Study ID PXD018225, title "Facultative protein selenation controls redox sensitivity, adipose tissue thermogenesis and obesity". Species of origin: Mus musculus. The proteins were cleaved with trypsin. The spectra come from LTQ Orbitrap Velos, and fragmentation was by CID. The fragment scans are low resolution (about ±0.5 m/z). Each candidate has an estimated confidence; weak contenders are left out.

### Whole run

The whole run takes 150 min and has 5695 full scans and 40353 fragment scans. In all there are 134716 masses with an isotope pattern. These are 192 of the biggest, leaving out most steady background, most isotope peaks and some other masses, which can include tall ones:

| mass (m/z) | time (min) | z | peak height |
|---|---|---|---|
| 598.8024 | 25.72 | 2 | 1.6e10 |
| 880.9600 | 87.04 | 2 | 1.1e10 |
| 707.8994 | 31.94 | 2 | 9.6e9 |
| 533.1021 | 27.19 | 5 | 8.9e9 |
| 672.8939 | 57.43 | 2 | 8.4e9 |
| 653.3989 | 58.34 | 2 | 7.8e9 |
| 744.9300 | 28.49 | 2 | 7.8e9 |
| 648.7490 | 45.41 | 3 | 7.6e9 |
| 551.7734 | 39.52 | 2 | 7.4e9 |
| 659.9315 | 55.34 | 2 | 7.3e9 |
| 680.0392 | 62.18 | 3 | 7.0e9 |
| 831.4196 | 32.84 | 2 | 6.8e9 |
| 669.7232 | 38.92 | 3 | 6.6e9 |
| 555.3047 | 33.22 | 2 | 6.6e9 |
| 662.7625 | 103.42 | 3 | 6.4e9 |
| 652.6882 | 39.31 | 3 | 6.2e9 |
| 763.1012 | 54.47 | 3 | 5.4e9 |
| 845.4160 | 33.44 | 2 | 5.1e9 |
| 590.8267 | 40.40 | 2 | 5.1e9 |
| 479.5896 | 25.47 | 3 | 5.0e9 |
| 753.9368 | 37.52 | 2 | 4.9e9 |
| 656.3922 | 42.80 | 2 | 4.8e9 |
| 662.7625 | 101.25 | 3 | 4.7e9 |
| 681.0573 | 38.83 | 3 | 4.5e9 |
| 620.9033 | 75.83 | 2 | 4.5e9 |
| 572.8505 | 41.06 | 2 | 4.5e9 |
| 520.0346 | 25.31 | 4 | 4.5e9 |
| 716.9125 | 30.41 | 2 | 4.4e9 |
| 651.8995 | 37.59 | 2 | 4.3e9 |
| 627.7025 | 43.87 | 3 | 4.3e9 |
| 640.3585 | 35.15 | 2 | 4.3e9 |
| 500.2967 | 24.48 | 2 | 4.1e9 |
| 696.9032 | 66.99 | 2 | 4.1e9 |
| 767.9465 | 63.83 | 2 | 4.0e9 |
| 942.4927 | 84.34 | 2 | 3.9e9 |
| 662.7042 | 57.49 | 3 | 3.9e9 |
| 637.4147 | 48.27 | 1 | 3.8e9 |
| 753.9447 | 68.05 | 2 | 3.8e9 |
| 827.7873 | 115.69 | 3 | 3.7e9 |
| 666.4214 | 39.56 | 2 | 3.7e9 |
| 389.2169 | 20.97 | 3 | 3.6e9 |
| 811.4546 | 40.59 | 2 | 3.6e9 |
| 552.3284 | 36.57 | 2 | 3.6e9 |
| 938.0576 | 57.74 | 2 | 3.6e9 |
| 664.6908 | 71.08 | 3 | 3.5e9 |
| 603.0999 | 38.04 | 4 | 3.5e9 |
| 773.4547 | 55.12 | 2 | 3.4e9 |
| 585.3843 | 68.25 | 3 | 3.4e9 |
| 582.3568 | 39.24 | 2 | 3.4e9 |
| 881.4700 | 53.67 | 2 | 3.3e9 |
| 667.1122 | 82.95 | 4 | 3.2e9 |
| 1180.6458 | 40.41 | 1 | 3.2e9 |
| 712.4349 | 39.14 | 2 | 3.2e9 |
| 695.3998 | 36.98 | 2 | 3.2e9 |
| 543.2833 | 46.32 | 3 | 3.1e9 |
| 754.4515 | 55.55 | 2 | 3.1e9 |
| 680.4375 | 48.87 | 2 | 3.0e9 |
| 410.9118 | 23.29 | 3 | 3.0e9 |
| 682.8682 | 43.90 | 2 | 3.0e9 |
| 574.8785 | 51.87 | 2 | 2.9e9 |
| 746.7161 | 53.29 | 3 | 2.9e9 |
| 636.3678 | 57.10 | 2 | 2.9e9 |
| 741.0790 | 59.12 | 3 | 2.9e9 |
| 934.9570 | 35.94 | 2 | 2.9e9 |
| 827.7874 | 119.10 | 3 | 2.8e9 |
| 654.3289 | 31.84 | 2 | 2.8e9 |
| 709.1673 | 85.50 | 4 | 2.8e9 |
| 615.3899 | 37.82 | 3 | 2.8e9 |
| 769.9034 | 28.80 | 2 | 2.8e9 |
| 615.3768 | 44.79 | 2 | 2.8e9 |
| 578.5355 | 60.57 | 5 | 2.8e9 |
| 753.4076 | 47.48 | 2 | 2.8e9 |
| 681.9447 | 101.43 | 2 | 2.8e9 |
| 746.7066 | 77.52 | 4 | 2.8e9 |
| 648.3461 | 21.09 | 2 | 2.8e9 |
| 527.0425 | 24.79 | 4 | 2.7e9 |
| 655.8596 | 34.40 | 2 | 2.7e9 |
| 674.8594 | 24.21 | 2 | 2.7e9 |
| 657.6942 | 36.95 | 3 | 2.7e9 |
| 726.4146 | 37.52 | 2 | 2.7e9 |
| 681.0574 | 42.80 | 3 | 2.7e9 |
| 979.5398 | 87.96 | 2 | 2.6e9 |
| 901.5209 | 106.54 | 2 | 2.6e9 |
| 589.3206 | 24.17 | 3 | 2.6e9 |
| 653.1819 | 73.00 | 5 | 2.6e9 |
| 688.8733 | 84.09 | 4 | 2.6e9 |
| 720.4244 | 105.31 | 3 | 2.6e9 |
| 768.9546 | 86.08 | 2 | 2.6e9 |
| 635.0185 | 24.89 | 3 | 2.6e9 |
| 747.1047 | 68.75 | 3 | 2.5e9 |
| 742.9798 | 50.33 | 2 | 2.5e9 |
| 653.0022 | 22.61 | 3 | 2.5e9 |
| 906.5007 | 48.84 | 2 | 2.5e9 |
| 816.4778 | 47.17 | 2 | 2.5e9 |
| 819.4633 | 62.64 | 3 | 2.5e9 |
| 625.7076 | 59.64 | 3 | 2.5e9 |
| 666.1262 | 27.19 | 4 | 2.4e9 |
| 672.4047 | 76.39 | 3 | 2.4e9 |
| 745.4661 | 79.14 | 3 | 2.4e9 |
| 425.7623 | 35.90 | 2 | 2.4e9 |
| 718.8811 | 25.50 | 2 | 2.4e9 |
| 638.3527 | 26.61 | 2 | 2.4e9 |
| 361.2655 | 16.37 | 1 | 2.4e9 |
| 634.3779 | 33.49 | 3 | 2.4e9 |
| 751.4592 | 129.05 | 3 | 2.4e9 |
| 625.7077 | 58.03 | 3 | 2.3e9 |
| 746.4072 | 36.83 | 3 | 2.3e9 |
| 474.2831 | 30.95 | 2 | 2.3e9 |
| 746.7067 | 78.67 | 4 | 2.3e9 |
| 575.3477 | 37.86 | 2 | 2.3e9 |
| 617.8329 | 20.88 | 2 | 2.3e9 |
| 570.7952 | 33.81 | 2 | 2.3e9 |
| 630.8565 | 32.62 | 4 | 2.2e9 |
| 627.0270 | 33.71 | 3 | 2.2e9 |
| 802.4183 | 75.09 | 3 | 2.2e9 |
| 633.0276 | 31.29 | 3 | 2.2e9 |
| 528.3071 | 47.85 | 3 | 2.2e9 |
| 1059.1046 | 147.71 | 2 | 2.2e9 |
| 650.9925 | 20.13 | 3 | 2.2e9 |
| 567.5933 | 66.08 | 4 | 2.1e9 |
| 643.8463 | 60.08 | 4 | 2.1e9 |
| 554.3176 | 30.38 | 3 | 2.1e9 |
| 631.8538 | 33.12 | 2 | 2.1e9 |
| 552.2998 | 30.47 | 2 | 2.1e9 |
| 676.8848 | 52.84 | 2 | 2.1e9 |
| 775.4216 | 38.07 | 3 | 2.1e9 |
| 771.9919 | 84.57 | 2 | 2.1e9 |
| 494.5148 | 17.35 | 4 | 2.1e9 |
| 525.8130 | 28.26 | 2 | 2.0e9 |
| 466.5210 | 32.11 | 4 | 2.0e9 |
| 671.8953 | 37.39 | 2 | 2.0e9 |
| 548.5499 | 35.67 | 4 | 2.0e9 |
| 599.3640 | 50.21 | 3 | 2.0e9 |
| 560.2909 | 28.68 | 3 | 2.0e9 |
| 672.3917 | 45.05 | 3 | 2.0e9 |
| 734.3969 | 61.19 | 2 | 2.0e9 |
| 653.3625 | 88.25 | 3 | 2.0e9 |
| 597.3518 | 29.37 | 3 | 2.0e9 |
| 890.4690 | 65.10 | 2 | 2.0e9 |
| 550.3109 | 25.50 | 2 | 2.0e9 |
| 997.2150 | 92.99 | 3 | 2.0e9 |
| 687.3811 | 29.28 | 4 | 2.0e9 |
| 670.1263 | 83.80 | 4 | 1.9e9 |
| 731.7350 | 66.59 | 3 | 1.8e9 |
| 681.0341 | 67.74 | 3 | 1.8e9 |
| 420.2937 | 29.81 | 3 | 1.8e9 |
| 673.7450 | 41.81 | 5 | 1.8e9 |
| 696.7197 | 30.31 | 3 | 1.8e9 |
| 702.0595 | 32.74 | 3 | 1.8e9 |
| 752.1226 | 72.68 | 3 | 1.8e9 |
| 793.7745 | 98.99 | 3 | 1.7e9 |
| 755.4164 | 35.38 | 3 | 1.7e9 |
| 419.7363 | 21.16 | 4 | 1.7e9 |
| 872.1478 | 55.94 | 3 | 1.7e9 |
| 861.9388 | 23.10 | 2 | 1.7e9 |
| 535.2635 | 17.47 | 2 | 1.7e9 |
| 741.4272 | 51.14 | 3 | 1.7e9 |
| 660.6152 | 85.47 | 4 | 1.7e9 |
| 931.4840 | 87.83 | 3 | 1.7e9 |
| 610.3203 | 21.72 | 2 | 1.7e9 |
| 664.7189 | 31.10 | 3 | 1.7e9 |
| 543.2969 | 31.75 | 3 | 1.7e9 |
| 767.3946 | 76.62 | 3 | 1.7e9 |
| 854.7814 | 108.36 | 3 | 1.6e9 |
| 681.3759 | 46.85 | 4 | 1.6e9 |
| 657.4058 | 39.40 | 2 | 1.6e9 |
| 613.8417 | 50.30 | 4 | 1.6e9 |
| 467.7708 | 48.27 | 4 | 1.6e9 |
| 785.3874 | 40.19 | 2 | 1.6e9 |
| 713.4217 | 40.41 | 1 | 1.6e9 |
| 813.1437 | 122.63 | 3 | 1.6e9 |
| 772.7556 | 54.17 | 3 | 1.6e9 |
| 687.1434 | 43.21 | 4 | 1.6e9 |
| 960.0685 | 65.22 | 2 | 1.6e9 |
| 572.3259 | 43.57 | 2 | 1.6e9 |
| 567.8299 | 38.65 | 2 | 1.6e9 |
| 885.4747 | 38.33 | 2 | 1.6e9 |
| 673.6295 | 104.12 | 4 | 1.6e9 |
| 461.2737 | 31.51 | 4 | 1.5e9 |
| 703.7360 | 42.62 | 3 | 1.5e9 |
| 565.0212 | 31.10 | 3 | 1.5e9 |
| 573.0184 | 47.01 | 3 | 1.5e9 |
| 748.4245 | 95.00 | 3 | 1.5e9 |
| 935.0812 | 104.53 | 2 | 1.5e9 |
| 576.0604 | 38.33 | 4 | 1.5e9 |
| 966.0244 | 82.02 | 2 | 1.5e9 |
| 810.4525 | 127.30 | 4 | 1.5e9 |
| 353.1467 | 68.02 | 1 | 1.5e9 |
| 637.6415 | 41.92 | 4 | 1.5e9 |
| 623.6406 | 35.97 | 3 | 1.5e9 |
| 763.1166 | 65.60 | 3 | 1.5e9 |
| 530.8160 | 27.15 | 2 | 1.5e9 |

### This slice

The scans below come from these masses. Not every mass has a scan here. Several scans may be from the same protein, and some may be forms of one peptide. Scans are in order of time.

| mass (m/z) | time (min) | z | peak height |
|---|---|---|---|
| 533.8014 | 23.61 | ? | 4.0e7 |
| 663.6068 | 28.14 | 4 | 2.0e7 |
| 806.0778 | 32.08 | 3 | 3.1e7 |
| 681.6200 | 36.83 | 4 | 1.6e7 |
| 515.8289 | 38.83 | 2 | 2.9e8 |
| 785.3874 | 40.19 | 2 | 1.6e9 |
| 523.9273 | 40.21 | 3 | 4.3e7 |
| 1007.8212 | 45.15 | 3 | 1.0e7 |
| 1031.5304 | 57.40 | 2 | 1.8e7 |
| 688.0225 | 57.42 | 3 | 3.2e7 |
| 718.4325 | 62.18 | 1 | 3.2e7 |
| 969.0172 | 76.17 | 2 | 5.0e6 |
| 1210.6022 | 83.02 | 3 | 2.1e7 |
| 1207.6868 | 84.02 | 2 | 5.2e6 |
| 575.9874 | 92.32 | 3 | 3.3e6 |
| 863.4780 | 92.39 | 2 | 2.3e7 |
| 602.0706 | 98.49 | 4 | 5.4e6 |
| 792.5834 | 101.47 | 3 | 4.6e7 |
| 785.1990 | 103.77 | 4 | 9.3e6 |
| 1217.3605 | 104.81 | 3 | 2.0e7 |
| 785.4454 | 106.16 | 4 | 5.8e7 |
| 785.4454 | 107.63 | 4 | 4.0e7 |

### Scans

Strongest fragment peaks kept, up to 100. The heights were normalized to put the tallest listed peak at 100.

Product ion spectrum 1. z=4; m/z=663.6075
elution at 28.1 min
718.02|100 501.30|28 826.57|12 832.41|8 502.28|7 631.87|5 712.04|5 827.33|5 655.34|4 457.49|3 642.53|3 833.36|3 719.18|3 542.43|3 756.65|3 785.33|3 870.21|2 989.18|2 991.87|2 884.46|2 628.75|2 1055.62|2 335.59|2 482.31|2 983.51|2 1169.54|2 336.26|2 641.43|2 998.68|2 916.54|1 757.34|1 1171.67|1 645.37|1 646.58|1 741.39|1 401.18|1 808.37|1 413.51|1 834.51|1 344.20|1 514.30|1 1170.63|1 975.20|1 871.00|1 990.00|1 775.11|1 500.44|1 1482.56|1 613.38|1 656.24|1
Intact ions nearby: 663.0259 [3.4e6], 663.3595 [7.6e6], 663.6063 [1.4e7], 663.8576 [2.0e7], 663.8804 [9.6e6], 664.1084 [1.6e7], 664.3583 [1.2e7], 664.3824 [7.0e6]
Ion assignments:
m/z 457.49: y7 2+
m/z 501.30: b3
m/z 502.28: b3 iso1
m/z 542.43: b6 2+
m/z 718.02: y15 3+
m/z 785.33: y6
m/z 826.57: b17 3+
m/z 870.21: b11 2+
m/z 991.87: b13 2+
First choice: (tmt)-VGDPQK(tmt)NEWPEQDRLPER
Reliability: secure, 99%
From: UbiA prenyltransferase domain-containing protein 1 (Ubiad1, Q9DC60)

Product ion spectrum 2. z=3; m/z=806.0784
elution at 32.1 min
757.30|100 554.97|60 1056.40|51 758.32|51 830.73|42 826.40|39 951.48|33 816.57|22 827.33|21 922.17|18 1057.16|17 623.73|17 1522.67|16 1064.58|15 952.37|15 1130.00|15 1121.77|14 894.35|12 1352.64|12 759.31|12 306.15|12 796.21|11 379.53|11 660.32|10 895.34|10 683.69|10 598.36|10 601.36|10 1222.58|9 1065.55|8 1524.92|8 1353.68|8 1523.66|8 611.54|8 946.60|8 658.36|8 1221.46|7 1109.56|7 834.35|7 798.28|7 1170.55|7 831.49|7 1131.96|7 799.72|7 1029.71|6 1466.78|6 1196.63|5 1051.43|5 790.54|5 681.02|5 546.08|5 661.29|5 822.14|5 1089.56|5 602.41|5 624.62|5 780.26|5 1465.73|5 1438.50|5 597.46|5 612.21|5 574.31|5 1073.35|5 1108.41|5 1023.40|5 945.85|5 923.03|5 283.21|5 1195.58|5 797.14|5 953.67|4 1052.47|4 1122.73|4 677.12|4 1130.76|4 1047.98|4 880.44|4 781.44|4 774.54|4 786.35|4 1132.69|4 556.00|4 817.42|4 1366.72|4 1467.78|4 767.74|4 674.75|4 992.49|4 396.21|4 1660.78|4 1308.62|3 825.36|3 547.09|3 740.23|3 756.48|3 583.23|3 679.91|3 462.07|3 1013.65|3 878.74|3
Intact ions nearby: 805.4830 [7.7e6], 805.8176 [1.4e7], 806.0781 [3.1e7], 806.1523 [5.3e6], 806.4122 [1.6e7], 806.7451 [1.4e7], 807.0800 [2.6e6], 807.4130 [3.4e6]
Ion assignments:
m/z 306.15: y2
m/z 554.97: y15 3+ or b9 2+
m/z 598.36: y10 2+
m/z 601.36: b3
m/z 658.36: b4
m/z 660.32: y5
m/z 661.29: y5 iso1
m/z 683.69: y12 2+
m/z 757.30: y6
m/z 758.32: y6 iso1
m/z 796.21: y14 2+
m/z 826.40: b6
m/z 827.33: b6 iso1
m/z 830.73: b14 2+
m/z 894.35: y7
m/z 951.48: y8
m/z 952.37: y8 iso1
m/z 1029.71: y19 2+
m/z 1051.43: b8
m/z 1052.47: b8 iso1
m/z 1056.40: b18 2+
m/z 1064.58: y9
m/z 1065.55: y9 iso1
m/z 1121.77: b19 2+
m/z 1195.58: y10
m/z 1308.62: y11
m/z 1352.64: b11
m/z 1353.68: b11 iso1
m/z 1465.73: b12
m/z 1522.67: b13
m/z 1523.66: b13 iso1
First choice: (tmt)-ENQGPAPQGLMIGHPPQEMR
Reliability: secure, 99%
From: pre-mRNA 3' end processing protein WDR33 (Wdr33, Q8K4P0)

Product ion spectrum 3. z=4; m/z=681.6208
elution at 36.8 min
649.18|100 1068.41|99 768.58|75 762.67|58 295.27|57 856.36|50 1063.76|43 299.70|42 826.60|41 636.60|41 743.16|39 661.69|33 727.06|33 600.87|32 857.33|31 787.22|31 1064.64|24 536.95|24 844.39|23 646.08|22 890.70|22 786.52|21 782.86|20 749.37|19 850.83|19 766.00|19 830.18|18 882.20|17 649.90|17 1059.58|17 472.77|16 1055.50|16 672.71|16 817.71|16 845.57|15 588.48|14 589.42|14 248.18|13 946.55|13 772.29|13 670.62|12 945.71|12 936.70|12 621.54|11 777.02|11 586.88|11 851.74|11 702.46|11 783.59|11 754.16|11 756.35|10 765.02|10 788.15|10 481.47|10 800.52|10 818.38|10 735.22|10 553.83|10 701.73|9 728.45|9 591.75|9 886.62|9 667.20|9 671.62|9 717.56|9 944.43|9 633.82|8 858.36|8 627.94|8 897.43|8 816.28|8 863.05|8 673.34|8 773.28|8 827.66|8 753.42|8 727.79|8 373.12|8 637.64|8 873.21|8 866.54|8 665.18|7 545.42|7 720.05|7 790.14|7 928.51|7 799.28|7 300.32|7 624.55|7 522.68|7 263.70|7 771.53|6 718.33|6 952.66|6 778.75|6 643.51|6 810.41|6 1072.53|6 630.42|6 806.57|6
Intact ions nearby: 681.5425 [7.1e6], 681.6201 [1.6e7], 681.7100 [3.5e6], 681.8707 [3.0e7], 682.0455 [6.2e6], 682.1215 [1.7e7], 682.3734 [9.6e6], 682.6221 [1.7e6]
Ion assignments:
m/z 295.27: y3 2+
m/z 299.70: b3 2+
m/z 472.77: b6 2+
m/z 536.95: b7 2+
m/z 600.87: b8 2+
m/z 636.60: b9 2+
m/z 661.69: y9 2+
m/z 727.06: y10 2+
m/z 753.42: y11-H2O 2+
m/z 762.67: y11 2+
m/z 766.00: b11 2+
m/z 826.60: y12 2+
m/z 830.18: b12 2+
m/z 886.62: b13 2+
m/z 890.70: y13 2+
m/z 944.43: b6
m/z 952.66: y6
m/z 1063.76: y16 2+
m/z 1068.41: b16 2+
m/z 1072.53: b7
First choice: (tmt)-RPDFAQQQAMQQLTFDGK(tmt)R
Reliability: secure, 99%
From: pre-mRNA 3' end processing protein WDR33 (Wdr33, Q8K4P0)

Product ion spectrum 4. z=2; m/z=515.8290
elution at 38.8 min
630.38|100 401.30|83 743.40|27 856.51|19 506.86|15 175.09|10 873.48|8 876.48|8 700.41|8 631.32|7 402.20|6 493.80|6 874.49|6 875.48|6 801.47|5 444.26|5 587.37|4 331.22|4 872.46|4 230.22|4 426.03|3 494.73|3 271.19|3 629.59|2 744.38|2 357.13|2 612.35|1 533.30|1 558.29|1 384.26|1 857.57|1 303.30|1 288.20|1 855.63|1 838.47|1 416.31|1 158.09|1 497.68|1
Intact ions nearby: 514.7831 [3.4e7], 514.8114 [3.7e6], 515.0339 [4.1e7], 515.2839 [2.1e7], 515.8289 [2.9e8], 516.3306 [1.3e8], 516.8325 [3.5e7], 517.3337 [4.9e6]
Ion assignments:
m/z 175.09: y1
m/z 271.19: y2-NH3
m/z 288.20: y2
m/z 331.22: b1
m/z 401.30: y3
m/z 402.20: y3 iso1
m/z 416.31: a2
m/z 444.26: b2
m/z 506.86: precursor-H2O 2+
m/z 587.37: y5
m/z 612.35: b4-H2O
m/z 630.38: b4
m/z 631.32: b4 iso1
m/z 700.41: y6
m/z 743.40: b5
m/z 744.38: b5 iso1
m/z 838.47: b6-H2O
m/z 856.51: b6
m/z 857.57: b6 iso1
First choice: (tmt)-TIADIIR
Reliability: favoured, 80%
From: T-complex protein 1 subunit gamma (Cct3, P80318) (or a close relative), if the peptide is right

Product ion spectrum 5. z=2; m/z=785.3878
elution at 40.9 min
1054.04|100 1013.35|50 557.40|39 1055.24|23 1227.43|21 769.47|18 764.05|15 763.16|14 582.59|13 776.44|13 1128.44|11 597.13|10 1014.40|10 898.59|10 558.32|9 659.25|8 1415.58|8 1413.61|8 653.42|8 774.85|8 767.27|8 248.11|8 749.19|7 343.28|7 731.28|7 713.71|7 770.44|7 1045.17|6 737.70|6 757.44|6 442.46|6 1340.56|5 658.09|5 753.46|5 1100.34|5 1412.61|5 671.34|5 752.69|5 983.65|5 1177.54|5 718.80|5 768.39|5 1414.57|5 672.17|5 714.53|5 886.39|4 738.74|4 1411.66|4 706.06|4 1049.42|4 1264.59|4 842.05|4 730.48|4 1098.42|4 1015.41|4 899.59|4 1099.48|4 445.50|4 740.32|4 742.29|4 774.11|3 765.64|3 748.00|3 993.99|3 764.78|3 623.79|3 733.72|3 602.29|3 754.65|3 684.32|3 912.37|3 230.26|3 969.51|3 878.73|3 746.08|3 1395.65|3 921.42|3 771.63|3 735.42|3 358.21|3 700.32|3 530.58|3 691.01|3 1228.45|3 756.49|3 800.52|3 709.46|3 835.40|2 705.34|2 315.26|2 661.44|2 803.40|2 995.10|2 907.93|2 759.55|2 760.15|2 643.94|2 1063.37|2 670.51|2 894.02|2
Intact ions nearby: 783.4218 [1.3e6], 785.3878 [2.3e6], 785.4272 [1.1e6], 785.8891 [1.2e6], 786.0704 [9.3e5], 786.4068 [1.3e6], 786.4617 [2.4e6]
Ion assignments:
m/z 315.26: a1
m/z 343.28: b1
m/z 442.46: b2
m/z 557.40: b3
m/z 558.32: b3 iso1
m/z 684.32: y5
m/z 776.44: precursor-H2O 2+
m/z 886.39: b5
m/z 912.37: y6
m/z 1013.35: y7
m/z 1014.40: y7 iso1
m/z 1049.42: b6
m/z 1128.44: y8
m/z 1177.54: b7
m/z 1227.43: y9
m/z 1228.45: y9 iso1
m/z 1264.59: b8
m/z 1395.65: b9
First choice: (tmt)-LVDTC(nem)YQSMR
Reliability: secure, 99%
From: 1-acyl-sn-glycerol-3-phosphate acyltransferase beta (Agpat2, Q8K3K7)

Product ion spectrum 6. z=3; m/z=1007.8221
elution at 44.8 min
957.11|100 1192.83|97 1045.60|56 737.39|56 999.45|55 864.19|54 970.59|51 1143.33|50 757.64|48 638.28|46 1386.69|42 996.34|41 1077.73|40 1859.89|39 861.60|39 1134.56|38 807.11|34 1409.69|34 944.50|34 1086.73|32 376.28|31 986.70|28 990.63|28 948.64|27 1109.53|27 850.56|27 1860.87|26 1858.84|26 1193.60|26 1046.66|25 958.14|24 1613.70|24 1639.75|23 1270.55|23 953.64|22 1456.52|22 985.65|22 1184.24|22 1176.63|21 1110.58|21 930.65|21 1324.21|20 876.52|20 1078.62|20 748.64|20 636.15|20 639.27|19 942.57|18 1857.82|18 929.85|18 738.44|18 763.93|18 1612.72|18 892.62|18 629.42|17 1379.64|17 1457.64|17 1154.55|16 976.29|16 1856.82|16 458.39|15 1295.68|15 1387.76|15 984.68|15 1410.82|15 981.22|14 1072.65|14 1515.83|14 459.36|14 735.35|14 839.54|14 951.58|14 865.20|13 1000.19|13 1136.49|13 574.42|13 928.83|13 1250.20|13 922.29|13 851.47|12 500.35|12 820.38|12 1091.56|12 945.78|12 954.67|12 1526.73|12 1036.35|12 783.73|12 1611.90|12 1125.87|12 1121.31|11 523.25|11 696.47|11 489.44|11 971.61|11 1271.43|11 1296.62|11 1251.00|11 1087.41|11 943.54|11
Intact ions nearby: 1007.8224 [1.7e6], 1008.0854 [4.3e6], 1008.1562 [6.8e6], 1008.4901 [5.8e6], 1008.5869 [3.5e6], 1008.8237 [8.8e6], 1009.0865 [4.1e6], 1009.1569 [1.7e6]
Ion assignments:
m/z 376.28: y1
m/z 523.25: y2
m/z 638.28: y3
m/z 639.27: y3 iso1
m/z 696.47: y11-H2O 2+
m/z 737.39: y4
m/z 738.44: y4 iso1
m/z 757.64: b10 2+
m/z 783.73: y13 2+
m/z 807.11: b11 2+
m/z 850.56: y5
m/z 851.47: y5 iso1
m/z 864.19: b12 2+
m/z 876.52: y14 2+
m/z 892.62: b13 2+
m/z 951.58: y6
m/z 957.11: b14 2+
m/z 1086.73: b17 2+
m/z 1091.56: y8-H2O
m/z 1109.53: y8
m/z 1110.58: y8 iso1
m/z 1143.33: b18 2+
m/z 1192.83: b19 2+
m/z 1250.20: b20 2+
m/z 1270.55: b8
m/z 1271.43: b8 iso1
m/z 1295.68: y10
m/z 1296.62: y10 iso1
m/z 1409.69: y11
m/z 1410.82: y11 iso1
m/z 1456.52: b9
m/z 1457.64: b9 iso1
m/z 1612.72: b11
First choice: (tmt)-HTQESC(nem)ETWGVNGETGTLVDM(ox)K(tmt)
Reliability: secure, 99%
From: T-complex protein 1 subunit gamma (Cct3, P80318)

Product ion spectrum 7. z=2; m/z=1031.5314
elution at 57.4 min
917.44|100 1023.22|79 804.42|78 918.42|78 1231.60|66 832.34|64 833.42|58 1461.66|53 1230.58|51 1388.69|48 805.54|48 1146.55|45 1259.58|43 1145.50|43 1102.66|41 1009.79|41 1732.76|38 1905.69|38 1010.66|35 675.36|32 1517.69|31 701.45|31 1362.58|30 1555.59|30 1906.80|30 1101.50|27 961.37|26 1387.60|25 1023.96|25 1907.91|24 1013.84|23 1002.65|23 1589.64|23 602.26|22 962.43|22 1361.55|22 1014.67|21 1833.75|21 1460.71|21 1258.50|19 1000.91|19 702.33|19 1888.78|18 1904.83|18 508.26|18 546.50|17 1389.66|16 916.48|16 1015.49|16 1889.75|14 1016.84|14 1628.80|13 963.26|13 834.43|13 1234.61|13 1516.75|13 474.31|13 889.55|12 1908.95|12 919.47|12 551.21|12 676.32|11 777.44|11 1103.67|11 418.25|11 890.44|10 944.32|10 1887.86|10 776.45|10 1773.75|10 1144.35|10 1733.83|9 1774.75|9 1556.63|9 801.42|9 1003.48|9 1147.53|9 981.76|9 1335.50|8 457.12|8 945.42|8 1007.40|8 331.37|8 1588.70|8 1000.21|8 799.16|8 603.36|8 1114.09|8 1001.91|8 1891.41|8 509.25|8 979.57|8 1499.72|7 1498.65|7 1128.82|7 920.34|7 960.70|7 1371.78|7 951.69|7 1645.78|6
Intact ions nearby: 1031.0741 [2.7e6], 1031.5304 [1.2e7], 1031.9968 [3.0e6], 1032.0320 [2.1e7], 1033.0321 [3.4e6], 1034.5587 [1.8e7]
Ion assignments:
m/z 418.25: b2
m/z 457.12: y4-NH3
m/z 474.31: y4
m/z 602.26: y5
m/z 603.36: y5 iso1
m/z 675.36: b4
m/z 676.32: b4 iso1
m/z 701.45: y6
m/z 776.45: a5
m/z 804.42: b5
m/z 805.54: b5 iso1
m/z 832.34: y7
m/z 917.44: b6
m/z 961.37: y8
m/z 1101.50: b8
m/z 1145.50: y10
m/z 1230.58: b9
m/z 1258.50: y11
m/z 1361.55: b10
m/z 1387.60: y12
m/z 1460.71: b11
m/z 1498.65: y13-H2O
m/z 1499.72: y13-NH3
m/z 1516.75: y13
m/z 1588.70: b12
m/z 1628.80: b13-NH3
m/z 1645.78: b13
m/z 1773.75: b14
m/z 1774.75: b14 iso1
m/z 1887.86: b15
First choice: (tmt)-TSQEELLAEMVQGQNR
Reliability: secure, 99%
From: Zinc finger CCCH domain-containing protein 14 (Zc3h14, Q8BJ05)

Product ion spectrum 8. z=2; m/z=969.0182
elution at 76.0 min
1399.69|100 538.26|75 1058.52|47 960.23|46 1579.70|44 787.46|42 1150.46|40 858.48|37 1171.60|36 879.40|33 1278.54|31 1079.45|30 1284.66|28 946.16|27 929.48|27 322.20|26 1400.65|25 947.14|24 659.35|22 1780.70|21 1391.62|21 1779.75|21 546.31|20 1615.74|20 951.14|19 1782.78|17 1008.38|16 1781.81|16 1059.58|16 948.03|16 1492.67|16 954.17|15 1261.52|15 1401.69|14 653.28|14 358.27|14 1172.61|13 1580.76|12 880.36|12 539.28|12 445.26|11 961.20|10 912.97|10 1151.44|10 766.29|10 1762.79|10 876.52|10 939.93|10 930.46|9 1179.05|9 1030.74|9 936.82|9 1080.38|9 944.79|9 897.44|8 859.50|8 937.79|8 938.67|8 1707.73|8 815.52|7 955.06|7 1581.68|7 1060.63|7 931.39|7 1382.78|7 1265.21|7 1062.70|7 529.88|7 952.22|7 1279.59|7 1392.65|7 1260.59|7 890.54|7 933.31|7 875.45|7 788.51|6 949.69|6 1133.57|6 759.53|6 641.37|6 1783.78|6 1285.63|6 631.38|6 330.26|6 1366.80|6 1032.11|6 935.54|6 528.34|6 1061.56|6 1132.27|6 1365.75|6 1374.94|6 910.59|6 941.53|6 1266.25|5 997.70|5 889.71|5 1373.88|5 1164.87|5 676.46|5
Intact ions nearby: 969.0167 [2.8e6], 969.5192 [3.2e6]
Ion assignments:
m/z 322.20: y2
m/z 330.26: a1
m/z 358.27: b1
m/z 445.26: b2
m/z 528.34: b3-H2O
m/z 538.26: y4
m/z 539.28: y4 iso1
m/z 546.31: b3
m/z 631.38: a4
m/z 641.37: b4-H2O
m/z 653.28: y5
m/z 659.35: b4
m/z 759.53: a5
m/z 766.29: y6
m/z 787.46: b5
m/z 788.51: b5 iso1
m/z 858.48: b6
m/z 859.50: b6 iso1
m/z 879.40: y7
m/z 880.36: y7 iso1
m/z 929.48: b7
m/z 930.46: b7 iso1
m/z 960.23: precursor-H2O 2+
m/z 1008.38: y8
m/z 1058.52: b8
m/z 1059.58: b8 iso1
m/z 1079.45: y9
m/z 1080.38: y9 iso1
m/z 1133.57: y10-NH3
m/z 1150.46: y10
m/z 1151.44: y10 iso1
m/z 1171.60: b9
m/z 1172.61: b9 iso1
m/z 1260.59: y11-H2O
m/z 1261.52: y11-NH3
m/z 1278.54: y11
m/z 1279.59: y11 iso1
m/z 1284.66: b10
m/z 1285.63: b10 iso1
m/z 1382.78: b11-NH3
m/z 1391.62: y12
m/z 1392.65: y12 iso1
m/z 1399.69: b11
m/z 1400.65: b11 iso1
m/z 1492.67: y13
m/z 1579.70: y14
m/z 1580.76: y14 iso1
m/z 1615.74: b13
m/z 1762.79: b14
First choice: (tmt)-QSTLQAAELIDSEFR
Reliability: secure, 99%
From: B-TFIID TATA-box binding protein associated factor 1 (Btaf1, E9QAE3)

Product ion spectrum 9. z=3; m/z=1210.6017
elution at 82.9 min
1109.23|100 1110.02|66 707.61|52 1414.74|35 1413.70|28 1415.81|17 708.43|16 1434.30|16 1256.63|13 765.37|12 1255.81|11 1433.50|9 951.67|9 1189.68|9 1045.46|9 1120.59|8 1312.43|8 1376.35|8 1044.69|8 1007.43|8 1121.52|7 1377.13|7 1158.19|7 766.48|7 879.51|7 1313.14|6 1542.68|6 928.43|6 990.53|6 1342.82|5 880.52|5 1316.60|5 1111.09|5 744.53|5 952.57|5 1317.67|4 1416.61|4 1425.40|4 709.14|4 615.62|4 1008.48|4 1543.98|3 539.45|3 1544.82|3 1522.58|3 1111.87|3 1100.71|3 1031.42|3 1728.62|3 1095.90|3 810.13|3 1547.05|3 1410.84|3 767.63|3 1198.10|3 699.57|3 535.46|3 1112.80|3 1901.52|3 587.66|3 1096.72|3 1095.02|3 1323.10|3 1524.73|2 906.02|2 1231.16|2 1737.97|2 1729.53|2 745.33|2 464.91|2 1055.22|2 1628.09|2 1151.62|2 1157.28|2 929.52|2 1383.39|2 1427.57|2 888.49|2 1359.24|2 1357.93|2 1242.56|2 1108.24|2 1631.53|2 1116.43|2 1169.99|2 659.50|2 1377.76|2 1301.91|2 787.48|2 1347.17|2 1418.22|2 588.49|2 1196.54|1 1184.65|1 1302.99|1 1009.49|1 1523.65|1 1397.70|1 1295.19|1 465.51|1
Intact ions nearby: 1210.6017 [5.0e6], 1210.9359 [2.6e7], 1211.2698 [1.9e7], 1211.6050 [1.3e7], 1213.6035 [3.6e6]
Ion assignments:
m/z 464.91: b4 2+
m/z 707.61: y10 2+
m/z 765.37: y4
m/z 766.48: y4 iso1
m/z 879.51: y5
m/z 928.43: b4
m/z 929.52: b4 iso1
m/z 951.67: b12 2+
m/z 990.53: y6-NH3
m/z 1007.43: y6
m/z 1008.48: y6 iso1
m/z 1044.69: b13 2+
m/z 1109.23: b14 2+
m/z 1120.59: y7
m/z 1121.52: y7 iso1
m/z 1255.81: b17 2+
m/z 1312.43: b18 2+
m/z 1316.60: y9
m/z 1317.67: y9 iso1
m/z 1376.35: b19 2+
m/z 1413.70: y10
m/z 1433.50: b20 2+
m/z 1524.73: y11-H2O
m/z 1542.68: y11
First choice: (tmt)-K(tmt)PEDWDEEMD(-h2o)GEWEPPVIQNPEYK(tmt)
Reliability: uncertain, 50%
Competing matches: (tmt)-K(tmt)PEDWDEEMDGE(-h2o)WEPPVIQNPEYK(tmt) (outside chance, 20%)
Same sequence; the site is what is uncertain.
From: Calreticulin (Calr, P14211), if the peptide is right

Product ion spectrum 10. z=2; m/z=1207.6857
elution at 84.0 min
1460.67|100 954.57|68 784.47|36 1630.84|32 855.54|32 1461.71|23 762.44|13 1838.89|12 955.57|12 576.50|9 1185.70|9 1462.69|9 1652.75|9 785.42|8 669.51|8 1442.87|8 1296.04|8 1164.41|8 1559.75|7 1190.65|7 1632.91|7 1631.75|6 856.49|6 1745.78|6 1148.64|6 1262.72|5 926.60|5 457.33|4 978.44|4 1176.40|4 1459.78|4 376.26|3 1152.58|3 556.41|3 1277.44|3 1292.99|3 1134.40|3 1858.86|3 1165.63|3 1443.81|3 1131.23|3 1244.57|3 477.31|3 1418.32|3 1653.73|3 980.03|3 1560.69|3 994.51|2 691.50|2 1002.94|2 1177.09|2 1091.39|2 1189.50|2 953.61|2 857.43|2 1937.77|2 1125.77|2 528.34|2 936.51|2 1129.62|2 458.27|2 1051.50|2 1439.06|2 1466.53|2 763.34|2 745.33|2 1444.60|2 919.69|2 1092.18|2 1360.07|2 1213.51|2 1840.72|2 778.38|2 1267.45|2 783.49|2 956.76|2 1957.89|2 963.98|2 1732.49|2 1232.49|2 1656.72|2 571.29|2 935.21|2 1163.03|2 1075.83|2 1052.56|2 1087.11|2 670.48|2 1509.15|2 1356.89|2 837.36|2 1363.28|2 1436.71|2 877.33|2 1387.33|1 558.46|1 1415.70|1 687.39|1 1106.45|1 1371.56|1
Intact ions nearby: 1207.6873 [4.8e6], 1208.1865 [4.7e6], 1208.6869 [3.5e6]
Ion assignments:
m/z 376.26: y1
m/z 457.33: b2
m/z 477.31: y2
m/z 528.34: a3
m/z 556.41: b3
m/z 576.50: y3
m/z 669.51: b4
m/z 670.48: b4 iso1
m/z 691.50: y4
m/z 762.44: y5
m/z 763.34: y5 iso1
m/z 784.47: b5
m/z 785.42: b5 iso1
m/z 855.54: b6
m/z 856.49: b6 iso1
m/z 926.60: a7
m/z 936.51: b7-H2O
m/z 954.57: b7
m/z 955.57: b7 iso1
m/z 978.44: y7
m/z 1148.64: y9
m/z 1152.58: b9
m/z 1244.57: y10-H2O
m/z 1262.72: y10
m/z 1442.87: y12-H2O
m/z 1460.67: y12
m/z 1461.71: y12 iso1
m/z 1559.75: y13
m/z 1560.69: y13 iso1
m/z 1630.84: y14
m/z 1631.75: y14 iso1
m/z 1652.75: b14
m/z 1653.73: b14 iso1
m/z 1745.78: y15
m/z 1838.89: b16
m/z 1858.86: y16
First choice: (tmt)-VQVLDAVPTNGLTDADVTK(tmt)
Reliability: secure, 99%
From: 1-acyl-sn-glycerol-3-phosphate acyltransferase beta (Agpat2, Q8K3K7)

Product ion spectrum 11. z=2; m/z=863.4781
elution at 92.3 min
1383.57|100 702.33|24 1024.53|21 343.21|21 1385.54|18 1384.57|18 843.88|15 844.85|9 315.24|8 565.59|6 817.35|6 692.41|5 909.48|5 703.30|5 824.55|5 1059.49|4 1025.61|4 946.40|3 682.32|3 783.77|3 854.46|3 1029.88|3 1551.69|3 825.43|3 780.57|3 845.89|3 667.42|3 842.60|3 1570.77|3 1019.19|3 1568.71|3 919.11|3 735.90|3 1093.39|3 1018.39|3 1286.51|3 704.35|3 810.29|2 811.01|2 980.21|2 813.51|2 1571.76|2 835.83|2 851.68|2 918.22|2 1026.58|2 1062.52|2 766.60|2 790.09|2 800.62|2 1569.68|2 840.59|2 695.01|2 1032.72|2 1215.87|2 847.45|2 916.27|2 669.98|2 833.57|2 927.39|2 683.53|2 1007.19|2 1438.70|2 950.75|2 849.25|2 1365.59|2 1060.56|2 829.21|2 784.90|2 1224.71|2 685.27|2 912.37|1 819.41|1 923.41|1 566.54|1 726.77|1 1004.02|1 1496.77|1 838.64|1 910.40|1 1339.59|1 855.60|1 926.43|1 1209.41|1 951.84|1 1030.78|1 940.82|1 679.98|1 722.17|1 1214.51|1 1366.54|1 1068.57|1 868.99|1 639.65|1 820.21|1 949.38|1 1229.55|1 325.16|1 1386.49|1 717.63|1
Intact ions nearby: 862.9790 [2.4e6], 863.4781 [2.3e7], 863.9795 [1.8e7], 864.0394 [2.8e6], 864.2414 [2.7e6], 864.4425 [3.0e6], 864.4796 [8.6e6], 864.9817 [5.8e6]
Ion assignments:
m/z 315.24: a1
m/z 343.21: b1
m/z 667.42: b5
m/z 692.41: y12 2+
m/z 702.33: y5
m/z 703.30: y5 iso1
m/z 780.57: b6
m/z 817.35: y6
m/z 854.46: precursor-H2O 2+
m/z 909.48: b7
m/z 910.40: b7 iso1
m/z 946.40: y7
m/z 1024.53: b8
m/z 1025.61: b8 iso1
m/z 1059.49: y8
m/z 1060.56: y8 iso1
m/z 1286.51: y11
m/z 1383.57: y12
m/z 1384.57: y12 iso1
m/z 1551.69: b12
First choice: (tmt)-IPGGIIEDSC(nem)VLR
Reliability: secure, 99%
From: T-complex protein 1 subunit gamma (Cct3, P80318)

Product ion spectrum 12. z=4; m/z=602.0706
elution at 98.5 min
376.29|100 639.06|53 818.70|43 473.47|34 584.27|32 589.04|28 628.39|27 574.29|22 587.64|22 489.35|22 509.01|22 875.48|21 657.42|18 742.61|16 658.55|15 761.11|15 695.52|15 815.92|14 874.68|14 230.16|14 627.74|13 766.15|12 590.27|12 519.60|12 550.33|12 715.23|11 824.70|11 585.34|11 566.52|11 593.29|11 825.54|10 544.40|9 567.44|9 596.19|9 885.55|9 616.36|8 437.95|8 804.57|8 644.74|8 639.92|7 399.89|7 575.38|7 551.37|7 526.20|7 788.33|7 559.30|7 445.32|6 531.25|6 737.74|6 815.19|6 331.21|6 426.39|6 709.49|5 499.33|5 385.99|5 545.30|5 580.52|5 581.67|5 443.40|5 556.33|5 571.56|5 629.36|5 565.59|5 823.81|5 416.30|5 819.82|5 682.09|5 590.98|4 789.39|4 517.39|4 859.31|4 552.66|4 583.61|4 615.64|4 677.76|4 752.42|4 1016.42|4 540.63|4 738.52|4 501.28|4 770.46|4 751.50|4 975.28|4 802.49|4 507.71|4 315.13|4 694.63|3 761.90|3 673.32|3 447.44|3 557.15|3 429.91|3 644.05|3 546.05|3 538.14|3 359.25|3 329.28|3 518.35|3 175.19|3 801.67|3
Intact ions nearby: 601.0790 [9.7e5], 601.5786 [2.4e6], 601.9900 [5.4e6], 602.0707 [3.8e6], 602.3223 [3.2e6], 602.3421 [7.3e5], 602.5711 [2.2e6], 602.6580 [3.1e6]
Ion assignments:
m/z 175.19: y1
m/z 329.28: b1
m/z 544.40: b3
m/z 639.06: y10 2+
m/z 657.42: b4
m/z 695.52: y11 2+
m/z 761.11: y12 2+
m/z 770.46: b5
m/z 804.57: b12 2+
m/z 818.70: y13 2+
m/z 885.55: b6
m/z 1016.42: b7
First choice: (tmt)-VQSLLDMLPEHDFPEHLR
Reliability: secure, 99%
From: Lactosylceramide alpha-2,3-sialyltransferase (St3gal5, O88829)

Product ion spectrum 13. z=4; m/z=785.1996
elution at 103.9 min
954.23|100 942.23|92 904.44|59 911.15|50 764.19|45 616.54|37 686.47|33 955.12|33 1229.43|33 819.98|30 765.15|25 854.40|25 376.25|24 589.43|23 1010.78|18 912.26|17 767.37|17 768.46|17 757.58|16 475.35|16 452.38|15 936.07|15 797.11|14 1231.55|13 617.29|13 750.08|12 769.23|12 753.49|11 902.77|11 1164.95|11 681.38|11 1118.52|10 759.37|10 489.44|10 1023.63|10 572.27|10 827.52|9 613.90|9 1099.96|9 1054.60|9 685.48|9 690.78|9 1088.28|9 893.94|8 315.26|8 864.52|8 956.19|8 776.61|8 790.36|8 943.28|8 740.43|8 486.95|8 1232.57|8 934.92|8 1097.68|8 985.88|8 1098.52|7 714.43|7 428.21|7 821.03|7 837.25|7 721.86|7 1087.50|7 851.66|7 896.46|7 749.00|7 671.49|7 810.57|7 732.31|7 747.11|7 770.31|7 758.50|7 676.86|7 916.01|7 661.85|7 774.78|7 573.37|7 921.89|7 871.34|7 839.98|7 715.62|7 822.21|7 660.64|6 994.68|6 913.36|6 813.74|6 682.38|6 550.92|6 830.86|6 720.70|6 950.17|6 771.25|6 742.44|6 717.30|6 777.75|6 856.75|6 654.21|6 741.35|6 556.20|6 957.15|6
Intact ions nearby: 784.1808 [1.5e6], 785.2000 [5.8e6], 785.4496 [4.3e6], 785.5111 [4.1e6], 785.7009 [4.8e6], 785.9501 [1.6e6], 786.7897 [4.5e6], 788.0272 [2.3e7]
Ion assignments:
m/z 315.26: y3
m/z 428.21: y4
m/z 616.54: b9 2+
m/z 681.38: y7
m/z 682.38: y7 iso1
m/z 790.36: b5
m/z 810.57: y8
m/z 893.94: b14 2+
m/z 954.23: y16 2+
m/z 1010.78: y17 2+
m/z 1118.52: b8 or y19 2+
m/z 1164.95: b17 2+
m/z 1229.43: b18 2+
m/z 1231.55: b9
m/z 1232.57: b9 iso1
First choice: (tmt)-ATFLQISQIPQENSAIK(tmt)EPGVLPAQ
Reliability: probable, 90%
From: 1-acyl-sn-glycerol-3-phosphate acyltransferase beta (Agpat2, Q8K3K7)

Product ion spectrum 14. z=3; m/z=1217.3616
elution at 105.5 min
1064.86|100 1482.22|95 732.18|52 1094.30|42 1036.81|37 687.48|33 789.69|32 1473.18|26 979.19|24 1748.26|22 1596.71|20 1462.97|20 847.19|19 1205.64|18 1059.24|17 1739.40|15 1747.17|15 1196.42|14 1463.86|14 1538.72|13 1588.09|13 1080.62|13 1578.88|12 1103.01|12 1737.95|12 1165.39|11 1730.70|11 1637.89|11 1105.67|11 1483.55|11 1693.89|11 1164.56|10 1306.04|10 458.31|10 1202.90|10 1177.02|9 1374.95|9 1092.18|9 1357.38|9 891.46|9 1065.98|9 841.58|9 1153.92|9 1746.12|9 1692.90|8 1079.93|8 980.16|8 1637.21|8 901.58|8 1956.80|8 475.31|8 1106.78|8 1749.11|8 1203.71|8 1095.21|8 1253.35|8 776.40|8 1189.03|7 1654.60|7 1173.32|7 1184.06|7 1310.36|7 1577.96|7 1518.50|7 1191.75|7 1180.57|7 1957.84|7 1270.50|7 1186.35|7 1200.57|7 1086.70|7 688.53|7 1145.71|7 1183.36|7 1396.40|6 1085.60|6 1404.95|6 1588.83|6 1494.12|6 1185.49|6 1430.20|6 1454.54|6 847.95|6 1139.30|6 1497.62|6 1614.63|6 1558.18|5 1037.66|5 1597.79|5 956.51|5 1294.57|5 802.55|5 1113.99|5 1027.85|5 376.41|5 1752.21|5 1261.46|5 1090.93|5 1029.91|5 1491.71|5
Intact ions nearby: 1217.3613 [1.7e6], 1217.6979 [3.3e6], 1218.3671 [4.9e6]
Ion assignments:
m/z 376.41: y1
m/z 458.31: b2
m/z 475.31: y2
m/z 687.48: y4
m/z 688.53: y4 iso1
m/z 732.18: y9 2+
m/z 789.69: y10 2+
m/z 802.55: y5
m/z 841.58: b6
m/z 847.19: y11 2+ or y19 3+
m/z 901.58: y6
m/z 979.19: b16 2+
m/z 1036.81: b17 2+
m/z 1064.86: y25 3+
m/z 1080.62: y16-H2O 2+
m/z 1092.18: b26 3+
m/z 1094.30: b18 2+
m/z 1103.01: y26 3+
m/z 1105.67: y8
m/z 1106.78: y8 iso1
m/z 1270.50: y19 2+
m/z 1374.95: b21 2+
m/z 1404.95: y21 2+
m/z 1454.54: y22 2+
m/z 1462.97: y9
m/z 1463.86: y9 iso1
m/z 1482.22: b23 2+
m/z 1538.72: b24 2+
m/z 1577.96: y10
m/z 1578.88: b25-H2O 2+
m/z 1588.09: b25 2+
m/z 1596.71: y25 2+
m/z 1637.89: b26 2+
m/z 1692.90: y11
m/z 1693.89: y11 iso1
First choice: (tmt)-IDGNLVIRPYTPVSSDDDK(tmt)GFVDLVVK(tmt) selected as M+1
Reliability: probable, 95%
From: NADH-cytochrome b5 reductase 3 (Cyb5r3, Q9DCN2)

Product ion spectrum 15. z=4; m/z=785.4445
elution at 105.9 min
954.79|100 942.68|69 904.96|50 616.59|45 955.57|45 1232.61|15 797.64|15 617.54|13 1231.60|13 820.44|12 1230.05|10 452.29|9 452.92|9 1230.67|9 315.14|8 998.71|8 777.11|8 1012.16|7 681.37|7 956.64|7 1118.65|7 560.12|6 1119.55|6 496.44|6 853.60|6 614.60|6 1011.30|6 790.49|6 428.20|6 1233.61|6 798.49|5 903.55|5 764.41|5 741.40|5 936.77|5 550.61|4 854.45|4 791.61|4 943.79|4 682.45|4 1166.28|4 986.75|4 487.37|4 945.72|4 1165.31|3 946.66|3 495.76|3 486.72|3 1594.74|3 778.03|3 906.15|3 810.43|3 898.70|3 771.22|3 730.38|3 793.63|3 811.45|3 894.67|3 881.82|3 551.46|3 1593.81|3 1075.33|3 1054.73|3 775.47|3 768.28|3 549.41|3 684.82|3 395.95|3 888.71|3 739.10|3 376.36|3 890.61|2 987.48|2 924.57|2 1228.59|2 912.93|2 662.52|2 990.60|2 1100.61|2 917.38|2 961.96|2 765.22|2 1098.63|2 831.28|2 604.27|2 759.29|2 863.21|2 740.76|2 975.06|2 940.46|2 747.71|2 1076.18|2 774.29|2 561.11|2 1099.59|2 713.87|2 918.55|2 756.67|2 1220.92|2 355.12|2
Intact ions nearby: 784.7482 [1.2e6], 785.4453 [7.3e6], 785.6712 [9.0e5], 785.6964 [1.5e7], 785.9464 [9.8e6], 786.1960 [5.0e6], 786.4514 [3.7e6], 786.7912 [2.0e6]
Compared with scan 13, this peptide measures about 0.98 Da heavier. The peaks in common include that scan's b5, b9, b9 2+, b17 2+, y3, y4, y7 and y8.
Ion assignments:
m/z 315.14: y3
m/z 428.20: y4
m/z 452.29: b6 2+
m/z 549.41: b3
m/z 616.59: b9 2+
m/z 662.52: b4
m/z 681.37: y7
m/z 790.49: b5
m/z 810.43: y8
m/z 903.55: b6
m/z 954.79: y16 2+
m/z 990.60: b7
m/z 1100.61: b8-H2O
m/z 1165.31: b17 2+
m/z 1230.05: b18 2+ or y21-H2O 2+
m/z 1231.60: b9
First choice: (tmt)-ATFLQISQIPQEN(deam)SAIK(tmt)EPGVLPAQ
Reliability: uncertain, 55%
Competing matches: (tmt)-ATFLQISQIPQ(deam)ENSAIK(tmt)EPGVLPAQ (outside chance, 35%)
Same sequence; the site is what is uncertain.
From: 1-acyl-sn-glycerol-3-phosphate acyltransferase beta (Agpat2, Q8K3K7)

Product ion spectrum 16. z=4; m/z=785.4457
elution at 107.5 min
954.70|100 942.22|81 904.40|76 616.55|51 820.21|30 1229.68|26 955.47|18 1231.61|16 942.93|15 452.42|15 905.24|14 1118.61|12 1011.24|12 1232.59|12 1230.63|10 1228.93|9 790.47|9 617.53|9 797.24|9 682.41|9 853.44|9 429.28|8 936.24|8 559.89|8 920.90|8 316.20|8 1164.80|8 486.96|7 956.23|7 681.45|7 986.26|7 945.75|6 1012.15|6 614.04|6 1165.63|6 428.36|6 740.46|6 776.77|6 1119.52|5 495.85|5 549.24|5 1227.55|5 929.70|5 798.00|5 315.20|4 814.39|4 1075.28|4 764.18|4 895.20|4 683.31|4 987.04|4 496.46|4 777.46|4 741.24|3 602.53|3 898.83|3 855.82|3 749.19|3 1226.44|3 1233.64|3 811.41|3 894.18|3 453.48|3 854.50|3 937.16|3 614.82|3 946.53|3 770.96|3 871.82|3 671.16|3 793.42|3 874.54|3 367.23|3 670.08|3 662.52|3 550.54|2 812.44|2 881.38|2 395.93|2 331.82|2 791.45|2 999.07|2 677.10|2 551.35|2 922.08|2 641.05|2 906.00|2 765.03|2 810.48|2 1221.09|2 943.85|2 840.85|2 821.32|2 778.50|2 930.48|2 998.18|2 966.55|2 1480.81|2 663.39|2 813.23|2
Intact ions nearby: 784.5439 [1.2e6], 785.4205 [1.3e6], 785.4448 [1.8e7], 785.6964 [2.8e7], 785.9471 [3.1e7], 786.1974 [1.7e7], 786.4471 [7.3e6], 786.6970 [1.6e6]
Against scan 13, the neutral mass is about 0.98 Da heavier. The peaks in common include scan 13's b9, b9 2+, b18 2+, y3, y4, y7, y16 2+ and y17 2+.
Ion assignments:
m/z 315.20: y3
m/z 428.36: y4
m/z 452.42: b6 2+
m/z 549.24: b3
m/z 559.89: b8 2+
m/z 616.55: b9 2+
m/z 662.52: b4
m/z 681.45: y7
m/z 777.46: y13 2+
m/z 790.47: b5
m/z 791.45: b5 iso1
m/z 954.70: y16 2+
m/z 1011.24: y17 2+
m/z 1075.28: y18 2+
m/z 1118.61: b8 or y19 2+
m/z 1229.68: b18 2+
m/z 1231.61: b9
m/z 1232.59: b9 iso1
First choice: (tmt)-ATFLQISQIPQEN(deam)SAIK(tmt)EPGVLPAQ
Reliability: favoured, 65%
Competing matches: (tmt)-ATFLQISQIPQ(deam)ENSAIK(tmt)EPGVLPAQ (outside chance, 15%); (tmt)-ATFLQISQIPQENSAIK(tmt)EPGVLPAQ(deam) (outside chance, 10%)
Same sequence; the site is what is uncertain.
From: 1-acyl-sn-glycerol-3-phosphate acyltransferase beta (Agpat2, Q8K3K7)

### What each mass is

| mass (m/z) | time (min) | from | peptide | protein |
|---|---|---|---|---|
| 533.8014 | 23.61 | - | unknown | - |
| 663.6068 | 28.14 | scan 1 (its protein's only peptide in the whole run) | (tmt)-VGDPQK(tmt)NEWPEQDRLPER | Ubiad1 (rests on one peptide) |
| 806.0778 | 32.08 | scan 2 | (tmt)-ENQGPAPQGLMIGHPPQEMR | Wdr33 |
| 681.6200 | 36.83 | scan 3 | (tmt)-RPDFAQQQAMQQLTFDGK(tmt)R | Wdr33 |
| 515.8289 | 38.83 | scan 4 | (tmt)-TIADIIR (uncertain) | Cct3 (or a close relative), if the peptide is right |
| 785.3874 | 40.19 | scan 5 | (tmt)-LVDTC(nem)YQSMR | Agpat2 |
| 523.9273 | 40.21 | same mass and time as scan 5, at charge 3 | (tmt)-LVDTC(nem)YQSMR | Agpat2 |
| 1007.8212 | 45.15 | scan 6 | (tmt)-HTQESC(nem)ETWGVNGETGTLVDM(ox)K(tmt) | Cct3 |
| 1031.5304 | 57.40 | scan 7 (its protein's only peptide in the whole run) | (tmt)-TSQEELLAEMVQGQNR | Zc3h14 (rests on one peptide) |
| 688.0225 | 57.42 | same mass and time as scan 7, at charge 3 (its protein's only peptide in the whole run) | (tmt)-TSQEELLAEMVQGQNR | Zc3h14 (rests on one peptide) |
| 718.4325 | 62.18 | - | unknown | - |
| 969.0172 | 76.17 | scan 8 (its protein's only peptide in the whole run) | (tmt)-QSTLQAAELIDSEFR | Btaf1 (rests on one peptide) |
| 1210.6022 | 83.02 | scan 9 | (tmt)-K(tmt)PEDWDEEMD(-h2o)GEWEPPVIQNPEYK(tmt) (uncertain) | Calr, if the peptide is right |
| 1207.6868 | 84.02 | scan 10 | (tmt)-VQVLDAVPTNGLTDADVTK(tmt) | Agpat2 |
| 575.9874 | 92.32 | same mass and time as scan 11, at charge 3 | (tmt)-IPGGIIEDSC(nem)VLR | Cct3 |
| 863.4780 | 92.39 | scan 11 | (tmt)-IPGGIIEDSC(nem)VLR | Cct3 |
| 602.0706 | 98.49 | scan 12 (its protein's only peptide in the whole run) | (tmt)-VQSLLDMLPEHDFPEHLR | St3gal5 (rests on one peptide) |
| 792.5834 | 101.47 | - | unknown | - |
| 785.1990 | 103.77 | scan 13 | (tmt)-ATFLQISQIPQENSAIK(tmt)EPGVLPAQ | Agpat2 |
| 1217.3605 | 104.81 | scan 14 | (tmt)-IDGNLVIRPYTPVSSDDDK(tmt)GFVDLVVK(tmt) selected as M+1 | Cyb5r3 |
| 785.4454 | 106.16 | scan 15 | (tmt)-ATFLQISQIPQEN(deam)SAIK(tmt)EPGVLPAQ (site uncertain) | Agpat2 |
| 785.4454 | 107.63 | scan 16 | (tmt)-ATFLQISQIPQEN(deam)SAIK(tmt)EPGVLPAQ (site uncertain) | Agpat2 |

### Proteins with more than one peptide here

- Scans 2 and 3: 2 peptides of pre-mRNA 3' end processing protein WDR33 (Wdr33, Q8K4P0). These scans cover residues 29-47 and 786-805 of its 1330 residues.
- Scans 5, 10, 13, 15 and 16: 3 peptides of 1-acyl-sn-glycerol-3-phosphate acyltransferase beta (Agpat2, Q8K3K7). These scans cover residues 225-278 of its 278 residues.
- Scans 6 and 11: 2 peptides of T-complex protein 1 subunit gamma (Cct3, P80318). These scans cover residues 204-216 and 470-491 of its 545 residues. Scan 4 may belong here too.